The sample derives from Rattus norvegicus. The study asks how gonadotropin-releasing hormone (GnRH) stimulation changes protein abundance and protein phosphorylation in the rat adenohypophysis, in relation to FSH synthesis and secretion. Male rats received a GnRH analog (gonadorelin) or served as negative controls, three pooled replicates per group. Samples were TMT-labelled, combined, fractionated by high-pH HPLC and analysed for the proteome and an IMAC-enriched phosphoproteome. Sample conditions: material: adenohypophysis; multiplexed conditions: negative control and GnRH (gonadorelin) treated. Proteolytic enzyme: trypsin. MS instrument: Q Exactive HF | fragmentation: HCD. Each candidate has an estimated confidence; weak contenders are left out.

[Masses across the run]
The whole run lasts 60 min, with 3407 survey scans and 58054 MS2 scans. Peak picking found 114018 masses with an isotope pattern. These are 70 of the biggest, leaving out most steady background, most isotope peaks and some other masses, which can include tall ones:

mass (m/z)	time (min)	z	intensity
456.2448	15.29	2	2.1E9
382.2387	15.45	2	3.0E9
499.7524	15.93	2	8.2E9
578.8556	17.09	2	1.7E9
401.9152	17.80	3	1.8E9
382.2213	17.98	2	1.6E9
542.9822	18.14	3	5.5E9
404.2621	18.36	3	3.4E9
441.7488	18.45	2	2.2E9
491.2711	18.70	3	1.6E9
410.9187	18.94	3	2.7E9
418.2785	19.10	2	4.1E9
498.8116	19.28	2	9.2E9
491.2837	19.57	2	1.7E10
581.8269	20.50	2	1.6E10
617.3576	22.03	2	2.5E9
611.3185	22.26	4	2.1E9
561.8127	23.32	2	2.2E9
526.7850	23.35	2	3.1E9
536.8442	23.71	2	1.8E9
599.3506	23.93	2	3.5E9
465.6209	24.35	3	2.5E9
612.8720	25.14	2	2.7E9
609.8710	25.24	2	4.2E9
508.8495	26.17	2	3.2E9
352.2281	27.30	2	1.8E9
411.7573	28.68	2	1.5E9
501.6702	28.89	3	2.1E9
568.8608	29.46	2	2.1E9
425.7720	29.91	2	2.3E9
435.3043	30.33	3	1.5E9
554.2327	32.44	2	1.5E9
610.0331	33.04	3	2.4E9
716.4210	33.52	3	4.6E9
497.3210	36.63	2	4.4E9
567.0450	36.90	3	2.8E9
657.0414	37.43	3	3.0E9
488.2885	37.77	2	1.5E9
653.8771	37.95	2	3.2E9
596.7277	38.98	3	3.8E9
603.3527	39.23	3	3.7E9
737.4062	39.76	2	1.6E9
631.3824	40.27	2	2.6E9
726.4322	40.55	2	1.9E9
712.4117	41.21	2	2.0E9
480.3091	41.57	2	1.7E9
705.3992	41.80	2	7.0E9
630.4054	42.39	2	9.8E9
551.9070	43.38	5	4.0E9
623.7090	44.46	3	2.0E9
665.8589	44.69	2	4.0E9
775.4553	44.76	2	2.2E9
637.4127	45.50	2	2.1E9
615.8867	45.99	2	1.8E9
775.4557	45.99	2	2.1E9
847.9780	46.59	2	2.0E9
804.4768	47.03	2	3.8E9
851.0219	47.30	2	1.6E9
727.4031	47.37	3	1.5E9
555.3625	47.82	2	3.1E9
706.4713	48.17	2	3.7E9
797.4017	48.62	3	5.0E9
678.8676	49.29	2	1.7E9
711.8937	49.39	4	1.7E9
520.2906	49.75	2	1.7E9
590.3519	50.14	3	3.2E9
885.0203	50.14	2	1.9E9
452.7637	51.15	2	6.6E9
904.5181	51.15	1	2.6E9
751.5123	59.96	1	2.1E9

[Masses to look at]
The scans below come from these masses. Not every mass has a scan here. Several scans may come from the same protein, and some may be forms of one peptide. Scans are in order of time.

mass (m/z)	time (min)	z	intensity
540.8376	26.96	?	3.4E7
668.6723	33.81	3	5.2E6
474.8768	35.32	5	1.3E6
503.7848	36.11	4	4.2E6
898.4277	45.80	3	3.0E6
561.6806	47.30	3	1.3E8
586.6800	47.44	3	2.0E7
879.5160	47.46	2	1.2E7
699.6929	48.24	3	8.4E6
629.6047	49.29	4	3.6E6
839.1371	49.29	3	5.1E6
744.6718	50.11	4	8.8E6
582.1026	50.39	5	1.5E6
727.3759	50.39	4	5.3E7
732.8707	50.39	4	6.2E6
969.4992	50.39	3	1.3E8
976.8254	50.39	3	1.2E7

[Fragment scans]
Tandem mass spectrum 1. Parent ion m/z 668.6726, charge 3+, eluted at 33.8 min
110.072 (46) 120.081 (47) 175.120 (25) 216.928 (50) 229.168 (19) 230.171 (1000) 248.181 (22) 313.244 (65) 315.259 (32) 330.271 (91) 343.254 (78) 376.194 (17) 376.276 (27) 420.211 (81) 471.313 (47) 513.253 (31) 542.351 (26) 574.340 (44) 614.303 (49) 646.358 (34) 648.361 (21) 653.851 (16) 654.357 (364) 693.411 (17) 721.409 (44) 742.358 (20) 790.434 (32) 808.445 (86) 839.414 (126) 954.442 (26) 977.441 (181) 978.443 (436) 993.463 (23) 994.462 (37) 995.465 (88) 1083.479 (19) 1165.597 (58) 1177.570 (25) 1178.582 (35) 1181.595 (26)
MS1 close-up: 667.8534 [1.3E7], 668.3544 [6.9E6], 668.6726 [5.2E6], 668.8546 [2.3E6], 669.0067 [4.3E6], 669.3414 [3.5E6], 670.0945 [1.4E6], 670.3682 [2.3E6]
Best candidate: [+229.1629]-LSSGFSLEDPQTHSNR, 99%
Protein: Heat shock protein HSP 90-beta (Hsp90ab1, P34058)
Fragment assignments:
110.072 (46) [imm H] 120.081 (47) [imm F] 175.120 (25) [y1] 216.928 (50) [unknown] 229.168 (19) [unknown] 230.171 (1000) [tag ion] 248.181 (22) [unknown] 313.244 (65) [unknown] 315.259 (32) [a1] 330.271 (91) [unknown] 343.254 (78) [b1] 376.194 (17) [y3] 376.276 (27) [unknown] 420.211 (81) [y7++] 471.313 (47) [unknown] 513.253 (31) [y4] 542.351 (26) [unknown] 574.340 (44) [b4] 614.303 (49) [y5] 646.358 (34) [unknown] 648.361 (21) [unknown] 653.851 (16) [unknown] 654.357 (364) [unknown] 693.411 (17) [a5] 721.409 (44) [b5] 742.358 (20) [y6] 790.434 (32) [b6-H2O] 808.445 (86) [b6] 839.414 (126) [y7] 954.442 (26) [y8] 977.441 (181) [unknown] 978.443 (436) [unknown] 993.463 (23) [unknown] 994.462 (37) [unknown] 995.465 (88) [unknown] 1083.479 (19) [y9] 1165.597 (58) [b9] 1177.570 (25) [unknown] 1178.582 (35) [unknown] 1181.595 (26) [unknown]

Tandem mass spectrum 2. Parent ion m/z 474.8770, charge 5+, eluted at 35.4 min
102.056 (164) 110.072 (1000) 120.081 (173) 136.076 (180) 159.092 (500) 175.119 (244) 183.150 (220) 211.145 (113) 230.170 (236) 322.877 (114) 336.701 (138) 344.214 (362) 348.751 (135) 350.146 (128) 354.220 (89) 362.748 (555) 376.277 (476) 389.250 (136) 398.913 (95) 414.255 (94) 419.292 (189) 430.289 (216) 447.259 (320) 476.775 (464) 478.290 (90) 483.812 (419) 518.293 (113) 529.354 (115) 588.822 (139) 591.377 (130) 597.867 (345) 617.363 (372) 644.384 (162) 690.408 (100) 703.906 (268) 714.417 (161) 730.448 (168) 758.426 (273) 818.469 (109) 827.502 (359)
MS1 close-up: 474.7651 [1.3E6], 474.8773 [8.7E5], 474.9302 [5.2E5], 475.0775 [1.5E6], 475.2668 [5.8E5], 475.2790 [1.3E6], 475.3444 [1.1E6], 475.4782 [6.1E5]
Best candidate: [+229.1629]-K[+229.1629]HLEIN[+0.9840]PDHPIVETLR, 95%
Protein: Heat shock protein HSP 90-beta (Hsp90ab1, P34058)
Fragment assignments:
102.056 (164) [imm E] 110.072 (1000) [imm H] 120.081 (173) [unknown] 136.076 (180) [unknown] 159.092 (500) [unknown] 175.119 (244) [y1] 183.150 (220) [internal PI-CO] 211.145 (113) [internal PI] 230.170 (236) [tag ion] 322.877 (114) [b4+++] 336.701 (138) [unknown] 344.214 (362) [unknown] 348.751 (135) [unknown] 350.146 (128) [internal PDH] 354.220 (89) [unknown] 362.748 (555) [b2++] 376.277 (476) [unknown] 389.250 (136) [y3] 398.913 (95) [b6+++] 414.255 (94) [y7++] 419.292 (189) [b3++] 430.289 (216) [unknown] 447.259 (320) [unknown] 476.775 (464) [unknown] 478.290 (90) [unknown] 483.812 (419) [b4++] 518.293 (113) [y4] 529.354 (115) [unknown] 588.822 (139) [y10++] 591.377 (130) [unknown] 597.867 (345) [b6++] 617.363 (372) [y5] 644.384 (162) [unknown] 690.408 (100) [unknown] 703.906 (268) [b8++] 714.417 (161) [unknown] 730.448 (168) [y6] 758.426 (273) [unknown] 818.469 (109) [unknown] 827.502 (359) [y7]

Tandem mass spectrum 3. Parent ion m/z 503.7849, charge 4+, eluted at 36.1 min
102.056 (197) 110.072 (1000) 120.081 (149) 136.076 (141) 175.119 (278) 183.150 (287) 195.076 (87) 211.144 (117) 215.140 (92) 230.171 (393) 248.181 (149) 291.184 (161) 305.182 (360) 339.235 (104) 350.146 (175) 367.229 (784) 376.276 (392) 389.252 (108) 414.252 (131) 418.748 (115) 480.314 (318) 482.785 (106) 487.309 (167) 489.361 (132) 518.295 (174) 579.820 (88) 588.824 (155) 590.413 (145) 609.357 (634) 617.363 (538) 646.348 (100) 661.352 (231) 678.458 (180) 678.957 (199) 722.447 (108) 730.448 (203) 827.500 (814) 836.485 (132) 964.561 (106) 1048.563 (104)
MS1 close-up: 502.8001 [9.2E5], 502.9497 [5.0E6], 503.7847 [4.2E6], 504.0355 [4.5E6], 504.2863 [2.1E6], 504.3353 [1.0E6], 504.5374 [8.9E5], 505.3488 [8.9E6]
Relative to scan 2, the neutral mass is about 358.24 Da lighter. Recurring here: scan 2's y1, y3, y4, y5, y6, y7, y7++ and y10++. Shifted by that mass, divided by the ion's charge: that scan's b6++ to 418.748 (b5++ here).
Best candidate: [+229.1629]-HLEINPDHPIVETLR, 99%
Protein: Heat shock protein HSP 90-beta (Hsp90ab1, P34058)
Fragment assignments:
102.056 (197) [imm E] 110.072 (1000) [imm H] 120.081 (149) [unknown] 136.076 (141) [unknown] 175.119 (278) [y1] 183.150 (287) [internal PI-CO] 195.076 (87) [unknown] 211.144 (117) [internal PI] 215.140 (92) [internal TL] 230.171 (393) [tag ion] 248.181 (149) [unknown] 291.184 (161) [unknown] 305.182 (360) [b3++] 339.235 (104) [a1] 350.146 (175) [internal PDH] 367.229 (784) [b1] 376.276 (392) [unknown] 389.252 (108) [y3] 414.252 (131) [y7++] 418.748 (115) [b5++] 480.314 (318) [b2] 482.785 (106) [y8++] 487.309 (167) [unknown] 489.361 (132) [unknown] 518.295 (174) [y4] 579.820 (88) [y10-H2O++] 588.824 (155) [y10++] 590.413 (145) [unknown] 609.357 (634) [b3] 617.363 (538) [y5] 646.348 (100) [unknown] 661.352 (231) [unknown] 678.458 (180) [unknown] 678.957 (199) [unknown] 722.447 (108) [b4] 730.448 (203) [y6] 827.500 (814) [y7] 836.485 (132) [b5] 964.561 (106) [y8] 1048.563 (104) [b7]

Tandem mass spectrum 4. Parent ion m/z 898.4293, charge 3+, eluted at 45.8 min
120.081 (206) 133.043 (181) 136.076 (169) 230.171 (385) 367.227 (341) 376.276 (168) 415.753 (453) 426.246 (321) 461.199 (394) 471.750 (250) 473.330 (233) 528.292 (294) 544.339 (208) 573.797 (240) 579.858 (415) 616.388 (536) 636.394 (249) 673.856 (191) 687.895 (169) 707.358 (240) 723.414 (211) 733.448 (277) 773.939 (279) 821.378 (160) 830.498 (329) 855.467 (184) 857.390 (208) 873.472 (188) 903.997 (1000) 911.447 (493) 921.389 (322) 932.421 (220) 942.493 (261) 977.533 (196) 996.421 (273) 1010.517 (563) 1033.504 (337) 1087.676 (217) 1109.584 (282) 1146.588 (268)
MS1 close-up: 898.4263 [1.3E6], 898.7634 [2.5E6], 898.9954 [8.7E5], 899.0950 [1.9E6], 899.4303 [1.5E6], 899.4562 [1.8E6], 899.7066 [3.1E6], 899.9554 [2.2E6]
Best candidate: [+229.1629]-LVSSPC[+57.0215]C[+57.0215]IVTSTYGW[+15.9949]TANM[+15.9949]ER, 35%
Protein: Heat shock protein HSP 90-beta (Hsp90ab1, P34058), if the peptide is right
Fragment assignments:
120.081 (206) [unknown] 133.043 (181) [imm C(cam)] 136.076 (169) [imm Y] 230.171 (385) [tag ion] 367.227 (341) [unknown] 376.276 (168) [unknown] 415.753 (453) [unknown] 426.246 (321) [unknown] 461.199 (394) [y7-H2O++] 471.750 (250) [unknown] 473.330 (233) [unknown] 528.292 (294) [unknown] 544.339 (208) [unknown] 573.797 (240) [unknown] 579.858 (415) [unknown] 616.388 (536) [b4] 636.394 (249) [unknown] 673.856 (191) [unknown] 687.895 (169) [unknown] 707.358 (240) [unknown] 723.414 (211) [unknown] 733.448 (277) [unknown] 773.939 (279) [unknown] 821.378 (160) [unknown] 830.498 (329) [unknown] 855.467 (184) [b6-H2O] 857.390 (208) [unknown] 873.472 (188) [b6] 903.997 (1000) [unknown] 911.447 (493) [unknown] 921.389 (322) [y7-H2O] 932.421 (220) [y8-CH4SO] 942.493 (261) [unknown] 977.533 (196) [unknown] 996.421 (273) [y8] 1010.517 (563) [unknown] 1033.504 (337) [b7] 1087.676 (217) [unknown] 1109.584 (282) [unknown] 1146.588 (268) [b8]

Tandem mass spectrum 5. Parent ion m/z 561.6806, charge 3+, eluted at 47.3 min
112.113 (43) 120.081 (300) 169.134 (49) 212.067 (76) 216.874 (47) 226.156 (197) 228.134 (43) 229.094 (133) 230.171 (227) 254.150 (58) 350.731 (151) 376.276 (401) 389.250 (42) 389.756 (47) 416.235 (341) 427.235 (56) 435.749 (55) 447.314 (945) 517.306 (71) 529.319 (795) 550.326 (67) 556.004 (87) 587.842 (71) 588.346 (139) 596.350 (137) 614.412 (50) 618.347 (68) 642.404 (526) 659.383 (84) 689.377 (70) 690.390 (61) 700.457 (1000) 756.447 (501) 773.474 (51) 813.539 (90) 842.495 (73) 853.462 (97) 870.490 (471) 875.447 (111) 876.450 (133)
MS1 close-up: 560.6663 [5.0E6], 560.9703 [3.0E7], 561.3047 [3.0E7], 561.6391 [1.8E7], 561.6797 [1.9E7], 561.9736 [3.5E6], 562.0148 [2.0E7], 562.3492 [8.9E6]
Best candidate: [+229.1629]-ADLINNLGT[-18.0106]IAK[+229.1629], 85%
Protein: Heat shock protein HSP 90-beta (Hsp90ab1, P34058) (or a close relative)
Fragment assignments:
112.113 (43) [unknown] 120.081 (300) [unknown] 169.134 (49) [unknown] 212.067 (76) [unknown] 216.874 (47) [unknown] 226.156 (197) [unknown] 228.134 (43) [internal IN] 229.094 (133) [internal NN] 230.171 (227) [tag ion] 254.150 (58) [internal LGT[-18.0106]] 350.731 (151) [y5++] 376.276 (401) [y1] 389.250 (42) [unknown] 389.756 (47) [unknown] 416.235 (341) [b2] 427.235 (56) [unknown] 435.749 (55) [unknown] 447.314 (945) [y2] 517.306 (71) [unknown] 529.319 (795) [b3] 550.326 (67) [unknown] 556.004 (87) [p-NH3+++] 587.842 (71) [unknown] 588.346 (139) [unknown] 596.350 (137) [unknown] 614.412 (50) [a4] 618.347 (68) [unknown] 642.404 (526) [b4] 659.383 (84) [unknown] 689.377 (70) [unknown] 690.390 (61) [unknown] 700.457 (1000) [y5] 756.447 (501) [b5] 773.474 (51) [unknown] 813.539 (90) [y6] 842.495 (73) [a6] 853.462 (97) [b6-NH3] 870.490 (471) [b6] 875.447 (111) [unknown] 876.450 (133) [unknown]

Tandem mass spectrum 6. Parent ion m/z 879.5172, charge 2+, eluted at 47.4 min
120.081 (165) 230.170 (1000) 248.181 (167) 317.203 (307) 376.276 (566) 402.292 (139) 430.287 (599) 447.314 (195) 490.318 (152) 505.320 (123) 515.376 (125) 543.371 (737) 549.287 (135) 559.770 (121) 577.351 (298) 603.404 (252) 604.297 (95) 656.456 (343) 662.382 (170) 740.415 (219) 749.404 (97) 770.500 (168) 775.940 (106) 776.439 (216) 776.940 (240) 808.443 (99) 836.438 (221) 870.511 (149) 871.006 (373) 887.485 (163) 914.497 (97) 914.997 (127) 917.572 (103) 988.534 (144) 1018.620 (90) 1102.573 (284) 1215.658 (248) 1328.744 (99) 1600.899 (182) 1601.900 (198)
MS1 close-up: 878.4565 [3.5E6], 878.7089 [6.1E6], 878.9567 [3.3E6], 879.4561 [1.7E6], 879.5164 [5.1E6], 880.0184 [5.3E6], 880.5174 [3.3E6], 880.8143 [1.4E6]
Best candidate: [+229.1629]-SLIINTFYSNK[+229.1629], 99%
Protein: Heat shock protein HSP 90-beta (Hsp90ab1, P34058) (or a close relative)
Fragment assignments:
120.081 (165) [imm F] 230.170 (1000) [tag ion] 248.181 (167) [unknown] 317.203 (307) [b1] 376.276 (566) [y1] 402.292 (139) [a2] 430.287 (599) [b2] 447.314 (195) [unknown] 490.318 (152) [y2] 505.320 (123) [unknown] 515.376 (125) [a3] 543.371 (737) [b3] 549.287 (135) [unknown] 559.770 (121) [unknown] 577.351 (298) [y3] 603.404 (252) [unknown] 604.297 (95) [unknown] 656.456 (343) [b4] 662.382 (170) [unknown] 740.415 (219) [y4] 749.404 (97) [unknown] 770.500 (168) [b5] 775.940 (106) [unknown] 776.439 (216) [unknown] 776.940 (240) [unknown] 808.443 (99) [unknown] 836.438 (221) [unknown] 870.511 (149) [p-H2O++] 871.006 (373) [p-NH3++] 887.485 (163) [y5] 914.497 (97) [unknown] 914.997 (127) [unknown] 917.572 (103) [unknown] 988.534 (144) [y6] 1018.620 (90) [b7] 1102.573 (284) [y7] 1215.658 (248) [y8] 1328.744 (99) [y9] 1600.899 (182) [unknown] 1601.900 (198) [unknown]

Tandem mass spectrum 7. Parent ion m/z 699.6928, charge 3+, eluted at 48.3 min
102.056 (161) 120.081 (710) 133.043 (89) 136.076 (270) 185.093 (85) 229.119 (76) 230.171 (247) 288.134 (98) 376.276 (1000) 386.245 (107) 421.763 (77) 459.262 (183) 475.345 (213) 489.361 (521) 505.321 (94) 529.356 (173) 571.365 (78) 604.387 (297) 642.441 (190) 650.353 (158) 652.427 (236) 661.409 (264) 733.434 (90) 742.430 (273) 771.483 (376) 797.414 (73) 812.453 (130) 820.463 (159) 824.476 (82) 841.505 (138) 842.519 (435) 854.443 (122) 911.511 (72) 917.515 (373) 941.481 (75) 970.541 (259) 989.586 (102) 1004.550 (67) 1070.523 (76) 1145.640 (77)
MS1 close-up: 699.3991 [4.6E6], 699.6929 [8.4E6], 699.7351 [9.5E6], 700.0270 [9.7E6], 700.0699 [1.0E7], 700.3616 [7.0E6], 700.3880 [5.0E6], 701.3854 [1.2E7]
Best candidate: [+229.1629]-FLC[+57.0215]FGSEGGTC[+57.0215]YIK[+229.1629], 99%
Protein: Ro60, Y RNA binding protein (Ro60, A0ABK0LK12)
Fragment assignments:
102.056 (161) [imm E] 120.081 (710) [imm F] 133.043 (89) [imm C(cam)] 136.076 (270) [imm Y] 185.093 (85) [unknown] 229.119 (76) [unknown] 230.171 (247) [tag ion] 288.134 (98) [unknown] 376.276 (1000) [y1] 386.245 (107) [unknown] 421.763 (77) [unknown] 459.262 (183) [unknown] 475.345 (213) [unknown] 489.361 (521) [y2] 505.321 (94) [unknown] 529.356 (173) [unknown] 571.365 (78) [unknown] 604.387 (297) [unknown] 642.441 (190) [unknown] 650.353 (158) [b3] 652.427 (236) [y3] 661.409 (264) [unknown] 733.434 (90) [unknown] 742.430 (273) [unknown] 771.483 (376) [unknown] 797.414 (73) [b4] 812.453 (130) [y4] 820.463 (159) [unknown] 824.476 (82) [unknown] 841.505 (138) [unknown] 842.519 (435) [unknown] 854.443 (122) [b5] 911.511 (72) [unknown] 917.515 (373) [unknown] 941.481 (75) [b6] 970.541 (259) [y6] 989.586 (102) [unknown] 1004.550 (67) [unknown] 1070.523 (76) [b7] 1145.640 (77) [unknown]
Apparently also in the isolation window: [+229.1629]-LNEGVVEFASYGDLK[+229.1629] (3+), giving 604.387 is y3 | 661.409 is y4 | 742.430 is b5 | 824.476 is y5 | 841.505 is b6 | 911.511 is y6

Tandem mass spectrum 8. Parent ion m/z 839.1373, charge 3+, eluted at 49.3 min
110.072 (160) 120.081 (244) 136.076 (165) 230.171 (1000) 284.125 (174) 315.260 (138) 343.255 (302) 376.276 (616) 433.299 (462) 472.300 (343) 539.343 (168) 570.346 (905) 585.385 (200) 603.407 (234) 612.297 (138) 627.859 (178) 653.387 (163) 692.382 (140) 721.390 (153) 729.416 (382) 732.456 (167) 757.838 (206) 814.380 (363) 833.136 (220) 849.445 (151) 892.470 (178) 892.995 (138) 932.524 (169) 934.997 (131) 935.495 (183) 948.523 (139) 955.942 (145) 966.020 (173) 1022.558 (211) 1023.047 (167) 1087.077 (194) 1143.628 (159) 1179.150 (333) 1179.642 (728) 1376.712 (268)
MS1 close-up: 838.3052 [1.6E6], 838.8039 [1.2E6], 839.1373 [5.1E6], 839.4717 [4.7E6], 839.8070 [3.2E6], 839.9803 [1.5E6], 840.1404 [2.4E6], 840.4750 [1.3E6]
Best candidate: [+229.1629]-LELFSELAEDK[+229.1629]ENYK[+229.1629], 99%
Protein: Heat shock protein HSP 90-beta (Hsp90ab1, P34058)
Fragment assignments:
110.072 (160) [unknown] 120.081 (244) [imm F] 136.076 (165) [imm Y] 230.171 (1000) [tag ion] 284.125 (174) [unknown] 315.260 (138) [a1] 343.255 (302) [b1] 376.276 (616) [y1] 433.299 (462) [unknown] 472.300 (343) [b2] 539.343 (168) [y2] 570.346 (905) [y5++] 585.385 (200) [b3] 603.407 (234) [unknown] 612.297 (138) [unknown] 627.859 (178) [y6++] 653.387 (163) [y3] 692.382 (140) [y7++] 721.390 (153) [unknown] 729.416 (382) [unknown] 732.456 (167) [b4] 757.838 (206) [unknown] 814.380 (363) [unknown] 833.136 (220) [p-H2O+++] 849.445 (151) [unknown] 892.470 (178) [y11++] 892.995 (138) [unknown] 932.524 (169) [unknown] 934.997 (131) [unknown] 935.495 (183) [unknown] 948.523 (139) [b6] 955.942 (145) [unknown] 966.020 (173) [y12++] 1022.558 (211) [y13++] 1023.047 (167) [unknown] 1087.077 (194) [y14++] 1143.628 (159) [unknown] 1179.150 (333) [unknown] 1179.642 (728) [unknown] 1376.712 (268) [b10]

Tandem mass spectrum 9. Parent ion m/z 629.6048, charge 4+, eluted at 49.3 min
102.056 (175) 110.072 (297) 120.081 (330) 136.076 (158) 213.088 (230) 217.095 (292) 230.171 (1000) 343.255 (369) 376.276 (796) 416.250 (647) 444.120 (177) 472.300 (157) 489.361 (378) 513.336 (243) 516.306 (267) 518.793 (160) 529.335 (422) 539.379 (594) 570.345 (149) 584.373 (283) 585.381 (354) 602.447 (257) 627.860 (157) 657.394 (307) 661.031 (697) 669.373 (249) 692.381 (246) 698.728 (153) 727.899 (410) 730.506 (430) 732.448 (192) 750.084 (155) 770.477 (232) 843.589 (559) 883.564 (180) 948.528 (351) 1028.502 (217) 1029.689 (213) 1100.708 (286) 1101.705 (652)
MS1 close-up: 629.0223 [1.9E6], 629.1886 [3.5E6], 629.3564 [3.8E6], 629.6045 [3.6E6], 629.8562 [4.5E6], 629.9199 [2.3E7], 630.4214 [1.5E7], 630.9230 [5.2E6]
The same neutral mass as scan 8, at another charge and at about the same time. Recurring here: that scan's b2, b3, b4, b6, y1, y5++, y6++ and y7++.
Best candidate: [+229.1629]-LELFSELAEDK[+229.1629]ENYK[+229.1629], 99%
Protein: Heat shock protein HSP 90-beta (Hsp90ab1, P34058)
Fragment assignments:
102.056 (175) [imm E] 110.072 (297) [unknown] 120.081 (330) [imm F] 136.076 (158) [imm Y] 213.088 (230) [unknown] 217.095 (292) [unknown] 230.171 (1000) [tag ion] 343.255 (369) [b1] 376.276 (796) [y1] 416.250 (647) [unknown] 444.120 (177) [unknown] 472.300 (157) [b2] 489.361 (378) [unknown] 513.336 (243) [unknown] 516.306 (267) [unknown] 518.793 (160) [unknown] 529.335 (422) [unknown] 539.379 (594) [unknown] 570.345 (149) [y5++] 584.373 (283) [unknown] 585.381 (354) [b3] 602.447 (257) [unknown] 627.860 (157) [y6++] 657.394 (307) [unknown] 661.031 (697) [unknown] 669.373 (249) [unknown] 692.381 (246) [y7++] 698.728 (153) [unknown] 727.899 (410) [y8++] 730.506 (430) [unknown] 732.448 (192) [b4] 750.084 (155) [unknown] 770.477 (232) [unknown] 843.589 (559) [unknown] 883.564 (180) [unknown] 948.528 (351) [b6] 1028.502 (217) [unknown] 1029.689 (213) [unknown] 1100.708 (286) [unknown] 1101.705 (652) [unknown]

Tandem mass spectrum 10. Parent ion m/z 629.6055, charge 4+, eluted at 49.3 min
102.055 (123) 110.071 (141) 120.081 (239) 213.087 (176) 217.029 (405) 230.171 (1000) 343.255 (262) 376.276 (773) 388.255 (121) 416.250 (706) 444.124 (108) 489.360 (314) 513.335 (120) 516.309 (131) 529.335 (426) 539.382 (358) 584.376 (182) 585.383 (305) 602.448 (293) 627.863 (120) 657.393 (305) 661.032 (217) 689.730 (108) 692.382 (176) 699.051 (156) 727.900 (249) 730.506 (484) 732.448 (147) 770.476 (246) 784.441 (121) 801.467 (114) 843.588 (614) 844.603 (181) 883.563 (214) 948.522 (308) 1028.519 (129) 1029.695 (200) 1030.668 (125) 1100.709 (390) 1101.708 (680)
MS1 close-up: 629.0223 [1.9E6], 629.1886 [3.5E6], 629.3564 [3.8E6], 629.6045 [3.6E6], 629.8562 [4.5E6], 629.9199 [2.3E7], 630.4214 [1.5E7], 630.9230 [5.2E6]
Same precursor as scan 9 and at about the same time. The peaks in common include that scan's b1, b3, b4, b6, y1, y6++, y7++ and y8++.
Best candidate: [+229.1629]-LELFSELAEDK[+229.1629]ENYK[+229.1629], 99%
Protein: Heat shock protein HSP 90-beta (Hsp90ab1, P34058)
Fragment assignments:
102.055 (123) [imm E] 110.071 (141) [unknown] 120.081 (239) [imm F] 213.087 (176) [unknown] 217.029 (405) [unknown] 230.171 (1000) [tag ion] 343.255 (262) [b1] 376.276 (773) [y1] 388.255 (121) [unknown] 416.250 (706) [unknown] 444.124 (108) [unknown] 489.360 (314) [unknown] 513.335 (120) [unknown] 516.309 (131) [unknown] 529.335 (426) [unknown] 539.382 (358) [unknown] 584.376 (182) [unknown] 585.383 (305) [b3] 602.448 (293) [unknown] 627.863 (120) [y6++] 657.393 (305) [unknown] 661.032 (217) [unknown] 689.730 (108) [unknown] 692.382 (176) [y7++] 699.051 (156) [unknown] 727.900 (249) [y8++] 730.506 (484) [unknown] 732.448 (147) [b4] 770.476 (246) [unknown] 784.441 (121) [y9++] 801.467 (114) [b5-H2O] 843.588 (614) [unknown] 844.603 (181) [unknown] 883.563 (214) [unknown] 948.522 (308) [b6] 1028.519 (129) [unknown] 1029.695 (200) [unknown] 1030.668 (125) [unknown] 1100.709 (390) [unknown] 1101.708 (680) [unknown]

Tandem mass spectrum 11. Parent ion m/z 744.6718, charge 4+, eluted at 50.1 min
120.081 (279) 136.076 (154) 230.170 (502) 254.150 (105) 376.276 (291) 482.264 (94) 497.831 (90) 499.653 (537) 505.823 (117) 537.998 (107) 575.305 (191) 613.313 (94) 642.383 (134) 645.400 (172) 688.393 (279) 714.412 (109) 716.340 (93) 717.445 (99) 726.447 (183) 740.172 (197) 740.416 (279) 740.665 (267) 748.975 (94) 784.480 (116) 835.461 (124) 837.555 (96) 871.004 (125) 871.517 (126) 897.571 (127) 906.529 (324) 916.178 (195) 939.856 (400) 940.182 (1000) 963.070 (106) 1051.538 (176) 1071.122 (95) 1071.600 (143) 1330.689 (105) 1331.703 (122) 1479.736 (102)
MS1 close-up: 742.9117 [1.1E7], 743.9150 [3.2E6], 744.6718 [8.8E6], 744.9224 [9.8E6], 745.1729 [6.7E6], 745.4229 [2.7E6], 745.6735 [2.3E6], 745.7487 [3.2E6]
Best candidate: [+229.1629]-CLELFSELAEDK[+229.1629]ENYK[+229.1629]K[+229.1629], 99%
Protein: Heat shock protein HSP 90-beta (Hsp90ab1, P34058)
Fragment assignments:
120.081 (279) [imm F] 136.076 (154) [imm Y] 230.170 (502) [tag ion] 254.150 (105) [unknown] 376.276 (291) [y1] 482.264 (94) [unknown] 497.831 (90) [unknown] 499.653 (537) [y6+++] 505.823 (117) [y4++] 537.998 (107) [y7+++] 575.305 (191) [b3] 613.313 (94) [unknown] 642.383 (134) [y10+++] 645.400 (172) [unknown] 688.393 (279) [b4] 714.412 (109) [y12+++] 716.340 (93) [unknown] 717.445 (99) [unknown] 726.447 (183) [unknown] 740.172 (197) [p-H2O++++] 740.416 (279) [p-NH3++++] 740.665 (267) [p-NH3++++ isotope] 748.975 (94) [y6++] 784.480 (116) [unknown] 835.461 (124) [b5] 837.555 (96) [unknown] 871.004 (125) [y8++] 871.517 (126) [unknown] 897.571 (127) [unknown] 906.529 (324) [y9++] 916.178 (195) [unknown] 939.856 (400) [unknown] 940.182 (1000) [unknown] 963.070 (106) [y10++] 1051.538 (176) [b7] 1071.122 (95) [y12++] 1071.600 (143) [unknown] 1330.689 (105) [unknown] 1331.703 (122) [unknown] 1479.736 (102) [b11]

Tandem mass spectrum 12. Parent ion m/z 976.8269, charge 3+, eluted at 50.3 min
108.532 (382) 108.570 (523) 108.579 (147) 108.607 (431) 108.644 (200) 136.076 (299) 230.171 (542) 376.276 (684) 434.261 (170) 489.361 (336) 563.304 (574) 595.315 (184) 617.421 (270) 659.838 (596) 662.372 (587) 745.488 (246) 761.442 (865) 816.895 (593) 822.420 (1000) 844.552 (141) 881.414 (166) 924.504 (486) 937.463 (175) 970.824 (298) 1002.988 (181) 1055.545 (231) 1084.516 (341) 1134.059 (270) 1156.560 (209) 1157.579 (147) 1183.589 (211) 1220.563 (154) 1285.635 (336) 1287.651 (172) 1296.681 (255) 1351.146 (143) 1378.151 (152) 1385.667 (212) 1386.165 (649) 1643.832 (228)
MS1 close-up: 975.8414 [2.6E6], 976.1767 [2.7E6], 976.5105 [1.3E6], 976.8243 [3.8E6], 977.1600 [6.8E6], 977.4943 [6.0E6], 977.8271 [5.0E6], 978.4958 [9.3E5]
Best candidate: [+229.1629]-GFEVVYMTEPIDEYC[+57.0215]VQQLK[+229.1629] plus a sodium ion in place of a proton (+21.982 Da), site not determined, 90%
Protein: Heat shock protein HSP 90-beta (Hsp90ab1, P34058)
Fragment assignments:
108.532 (382) [unknown] 108.570 (523) [unknown] 108.579 (147) [unknown] 108.607 (431) [unknown] 108.644 (200) [unknown] 136.076 (299) [imm Y] 230.171 (542) [tag ion] 376.276 (684) [y1] 434.261 (170) [b2] 489.361 (336) [y2] 563.304 (574) [b3] 595.315 (184) [unknown] 617.421 (270) [y3] 659.838 (596) [y8++] 662.372 (587) [b4] 745.488 (246) [unknown] 761.442 (865) [b5] 816.895 (593) [unknown] 822.420 (1000) [y11++] 844.552 (141) [y5] 881.414 (166) [unknown] 924.504 (486) [b6] 937.463 (175) [y13++] 970.824 (298) [p-H2O+++] 1002.988 (181) [y14++] 1055.545 (231) [b7] 1084.516 (341) [y15++] 1134.059 (270) [y16++] 1156.560 (209) [unknown] 1157.579 (147) [unknown] 1183.589 (211) [y17++] 1220.563 (154) [unknown] 1285.635 (336) [b9] 1287.651 (172) [unknown] 1296.681 (255) [unknown] 1351.146 (143) [unknown] 1378.151 (152) [unknown] 1385.667 (212) [unknown] 1386.165 (649) [unknown] 1643.832 (228) [y11]

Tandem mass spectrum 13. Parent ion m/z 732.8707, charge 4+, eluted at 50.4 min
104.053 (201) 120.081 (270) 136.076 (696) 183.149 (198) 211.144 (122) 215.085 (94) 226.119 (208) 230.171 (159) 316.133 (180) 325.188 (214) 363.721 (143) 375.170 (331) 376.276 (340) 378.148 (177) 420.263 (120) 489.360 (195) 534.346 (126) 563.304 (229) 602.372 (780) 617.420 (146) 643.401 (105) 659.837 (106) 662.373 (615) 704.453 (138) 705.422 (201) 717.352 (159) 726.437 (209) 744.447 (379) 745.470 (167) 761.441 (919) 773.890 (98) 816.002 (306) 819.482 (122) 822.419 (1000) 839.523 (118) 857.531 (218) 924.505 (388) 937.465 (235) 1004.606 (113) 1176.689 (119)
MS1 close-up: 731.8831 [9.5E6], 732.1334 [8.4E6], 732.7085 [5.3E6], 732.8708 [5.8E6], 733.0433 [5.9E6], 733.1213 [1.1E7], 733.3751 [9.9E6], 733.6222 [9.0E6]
The same neutral mass as scan 12, at another charge and at about the same time. The peaks in common include scan 12's b5, b6, y1, y2, y3, y8++, y11++ and y13++.
Best candidate: [+229.1629]-GFEVVYMTEPIDEYC[+57.0215]VQQLK[+229.1629] with a sodium ion in place of a proton (+21.982 Da) (unlocalised), 90%
Protein: Heat shock protein HSP 90-beta (Hsp90ab1, P34058)
Fragment assignments:
104.053 (201) [imm M] 120.081 (270) [imm F] 136.076 (696) [imm Y] 183.149 (198) [internal PI-CO] 211.144 (122) [internal PI] 215.085 (94) [unknown] 226.119 (208) [unknown] 230.171 (159) [tag ion] 316.133 (180) [unknown] 325.188 (214) [unknown] 363.721 (143) [unknown] 375.170 (331) [unknown] 376.276 (340) [y1] 378.148 (177) [unknown] 420.263 (120) [unknown] 489.360 (195) [y2] 534.346 (126) [unknown] 563.304 (229) [b3] 602.372 (780) [unknown] 617.420 (146) [y3] 643.401 (105) [unknown] 659.837 (106) [y8++] 662.373 (615) [b4] 704.453 (138) [unknown] 705.422 (201) [unknown] 717.352 (159) [y9++] 726.437 (209) [unknown] 744.447 (379) [unknown] 745.470 (167) [unknown] 761.441 (919) [b5] 773.890 (98) [y10++] 816.002 (306) [unknown] 819.482 (122) [unknown] 822.419 (1000) [y11++] 839.523 (118) [unknown] 857.531 (218) [unknown] 924.505 (388) [b6] 937.465 (235) [y13++] 1004.606 (113) [unknown] 1176.689 (119) [unknown]

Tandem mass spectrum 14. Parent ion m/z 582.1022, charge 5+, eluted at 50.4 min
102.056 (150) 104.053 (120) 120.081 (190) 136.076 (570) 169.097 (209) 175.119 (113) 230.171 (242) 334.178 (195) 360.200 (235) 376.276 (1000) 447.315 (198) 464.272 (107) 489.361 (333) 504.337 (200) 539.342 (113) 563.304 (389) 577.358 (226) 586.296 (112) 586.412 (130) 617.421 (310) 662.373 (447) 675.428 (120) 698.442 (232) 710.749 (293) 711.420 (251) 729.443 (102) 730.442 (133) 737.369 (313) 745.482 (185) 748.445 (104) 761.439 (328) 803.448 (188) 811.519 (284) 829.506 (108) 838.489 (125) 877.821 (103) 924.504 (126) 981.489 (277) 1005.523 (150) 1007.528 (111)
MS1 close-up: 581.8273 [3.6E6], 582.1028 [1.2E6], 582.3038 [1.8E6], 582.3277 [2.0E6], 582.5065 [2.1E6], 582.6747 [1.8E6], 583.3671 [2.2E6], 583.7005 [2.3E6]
Against scan 13, this peptide measures about 21.98 Da lighter. Shared peaks include scan 13's b3, b4, b5, b6, y1, y2 and y3.
Best candidate: [+229.1629]-GFEVVYMTEPIDEYC[+57.0215]VQQLK[+229.1629], 90%
Protein: Heat shock protein HSP 90-beta (Hsp90ab1, P34058)
Fragment assignments:
102.056 (150) [imm E] 104.053 (120) [imm M] 120.081 (190) [imm F] 136.076 (570) [imm Y] 169.097 (209) [unknown] 175.119 (113) [unknown] 230.171 (242) [tag ion] 334.178 (195) [unknown] 360.200 (235) [unknown] 376.276 (1000) [y1] 447.315 (198) [unknown] 464.272 (107) [unknown] 489.361 (333) [y2] 504.337 (200) [unknown] 539.342 (113) [unknown] 563.304 (389) [b3] 577.358 (226) [unknown] 586.296 (112) [unknown] 586.412 (130) [unknown] 617.421 (310) [y3] 662.373 (447) [b4] 675.428 (120) [unknown] 698.442 (232) [unknown] 710.749 (293) [unknown] 711.420 (251) [unknown] 729.443 (102) [unknown] 730.442 (133) [unknown] 737.369 (313) [unknown] 745.482 (185) [y4] 748.445 (104) [unknown] 761.439 (328) [b5] 803.448 (188) [unknown] 811.519 (284) [unknown] 829.506 (108) [unknown] 838.489 (125) [unknown] 877.821 (103) [unknown] 924.504 (126) [b6] 981.489 (277) [unknown] 1005.523 (150) [unknown] 1007.528 (111) [unknown]
Apparently also in the isolation window: [+229.1629]-AYIPEGQR (2+), giving 175.119 is y1 | 360.200 is y3 | 464.272 is b2 | 577.358 is b3 | 586.296 is y5 | 803.448 is b5

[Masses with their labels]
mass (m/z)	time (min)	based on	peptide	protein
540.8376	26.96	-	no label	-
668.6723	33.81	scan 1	[+229.1629]-LSSGFSLEDPQTHSNR	Hsp90ab1
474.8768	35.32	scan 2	[+229.1629]-K[+229.1629]HLEIN[+0.9840]PDHPIVETLR	Hsp90ab1
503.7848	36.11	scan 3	[+229.1629]-HLEINPDHPIVETLR	Hsp90ab1
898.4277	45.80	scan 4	[+229.1629]-LVSSPC[+57.0215]C[+57.0215]IVTSTYGW[+15.9949]TANM[+15.9949]ER (only a guess)	Hsp90ab1, if the peptide is right
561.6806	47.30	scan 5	[+229.1629]-ADLINNLGT[-18.0106]IAK[+229.1629]	Hsp90ab1 (or a close relative)
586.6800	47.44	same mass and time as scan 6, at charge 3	[+229.1629]-SLIINTFYSNK[+229.1629]	Hsp90ab1 (or a close relative)
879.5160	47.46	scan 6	[+229.1629]-SLIINTFYSNK[+229.1629]	Hsp90ab1 (or a close relative)
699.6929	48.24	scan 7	[+229.1629]-FLC[+57.0215]FGSEGGTC[+57.0215]YIK[+229.1629]	Ro60
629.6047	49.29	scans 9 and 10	[+229.1629]-LELFSELAEDK[+229.1629]ENYK[+229.1629]	Hsp90ab1
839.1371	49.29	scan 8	[+229.1629]-LELFSELAEDK[+229.1629]ENYK[+229.1629]	Hsp90ab1
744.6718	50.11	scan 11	[+229.1629]-CLELFSELAEDK[+229.1629]ENYK[+229.1629]K[+229.1629]	Hsp90ab1
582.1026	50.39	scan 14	[+229.1629]-GFEVVYMTEPIDEYC[+57.0215]VQQLK[+229.1629]	Hsp90ab1
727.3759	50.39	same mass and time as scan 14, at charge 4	[+229.1629]-GFEVVYMTEPIDEYC[+57.0215]VQQLK[+229.1629]	Hsp90ab1
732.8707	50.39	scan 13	[+229.1629]-GFEVVYMTEPIDEYC[+57.0215]VQQLK[+229.1629] and a sodium ion in place of a proton (+21.982 Da), position not fixed by the fragments	Hsp90ab1
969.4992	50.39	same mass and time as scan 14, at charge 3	[+229.1629]-GFEVVYMTEPIDEYC[+57.0215]VQQLK[+229.1629]	Hsp90ab1
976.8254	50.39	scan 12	[+229.1629]-GFEVVYMTEPIDEYC[+57.0215]VQQLK[+229.1629] + a sodium ion in place of a proton (+21.982 Da) (site open)	Hsp90ab1

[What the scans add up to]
- Scans 1, 2, 3, 5, 6, 8, 9, 10, 11, 12, 13 and 14: 8 peptides of Heat shock protein HSP 90-beta (Hsp90ab1, P34058). These scans cover residues 26-36, 96-107, 412-428, 507-526, 624-639 and 664-679 of its 724 residues. 2 of the peptides could also come from a close relative. Scan 4 may belong here too.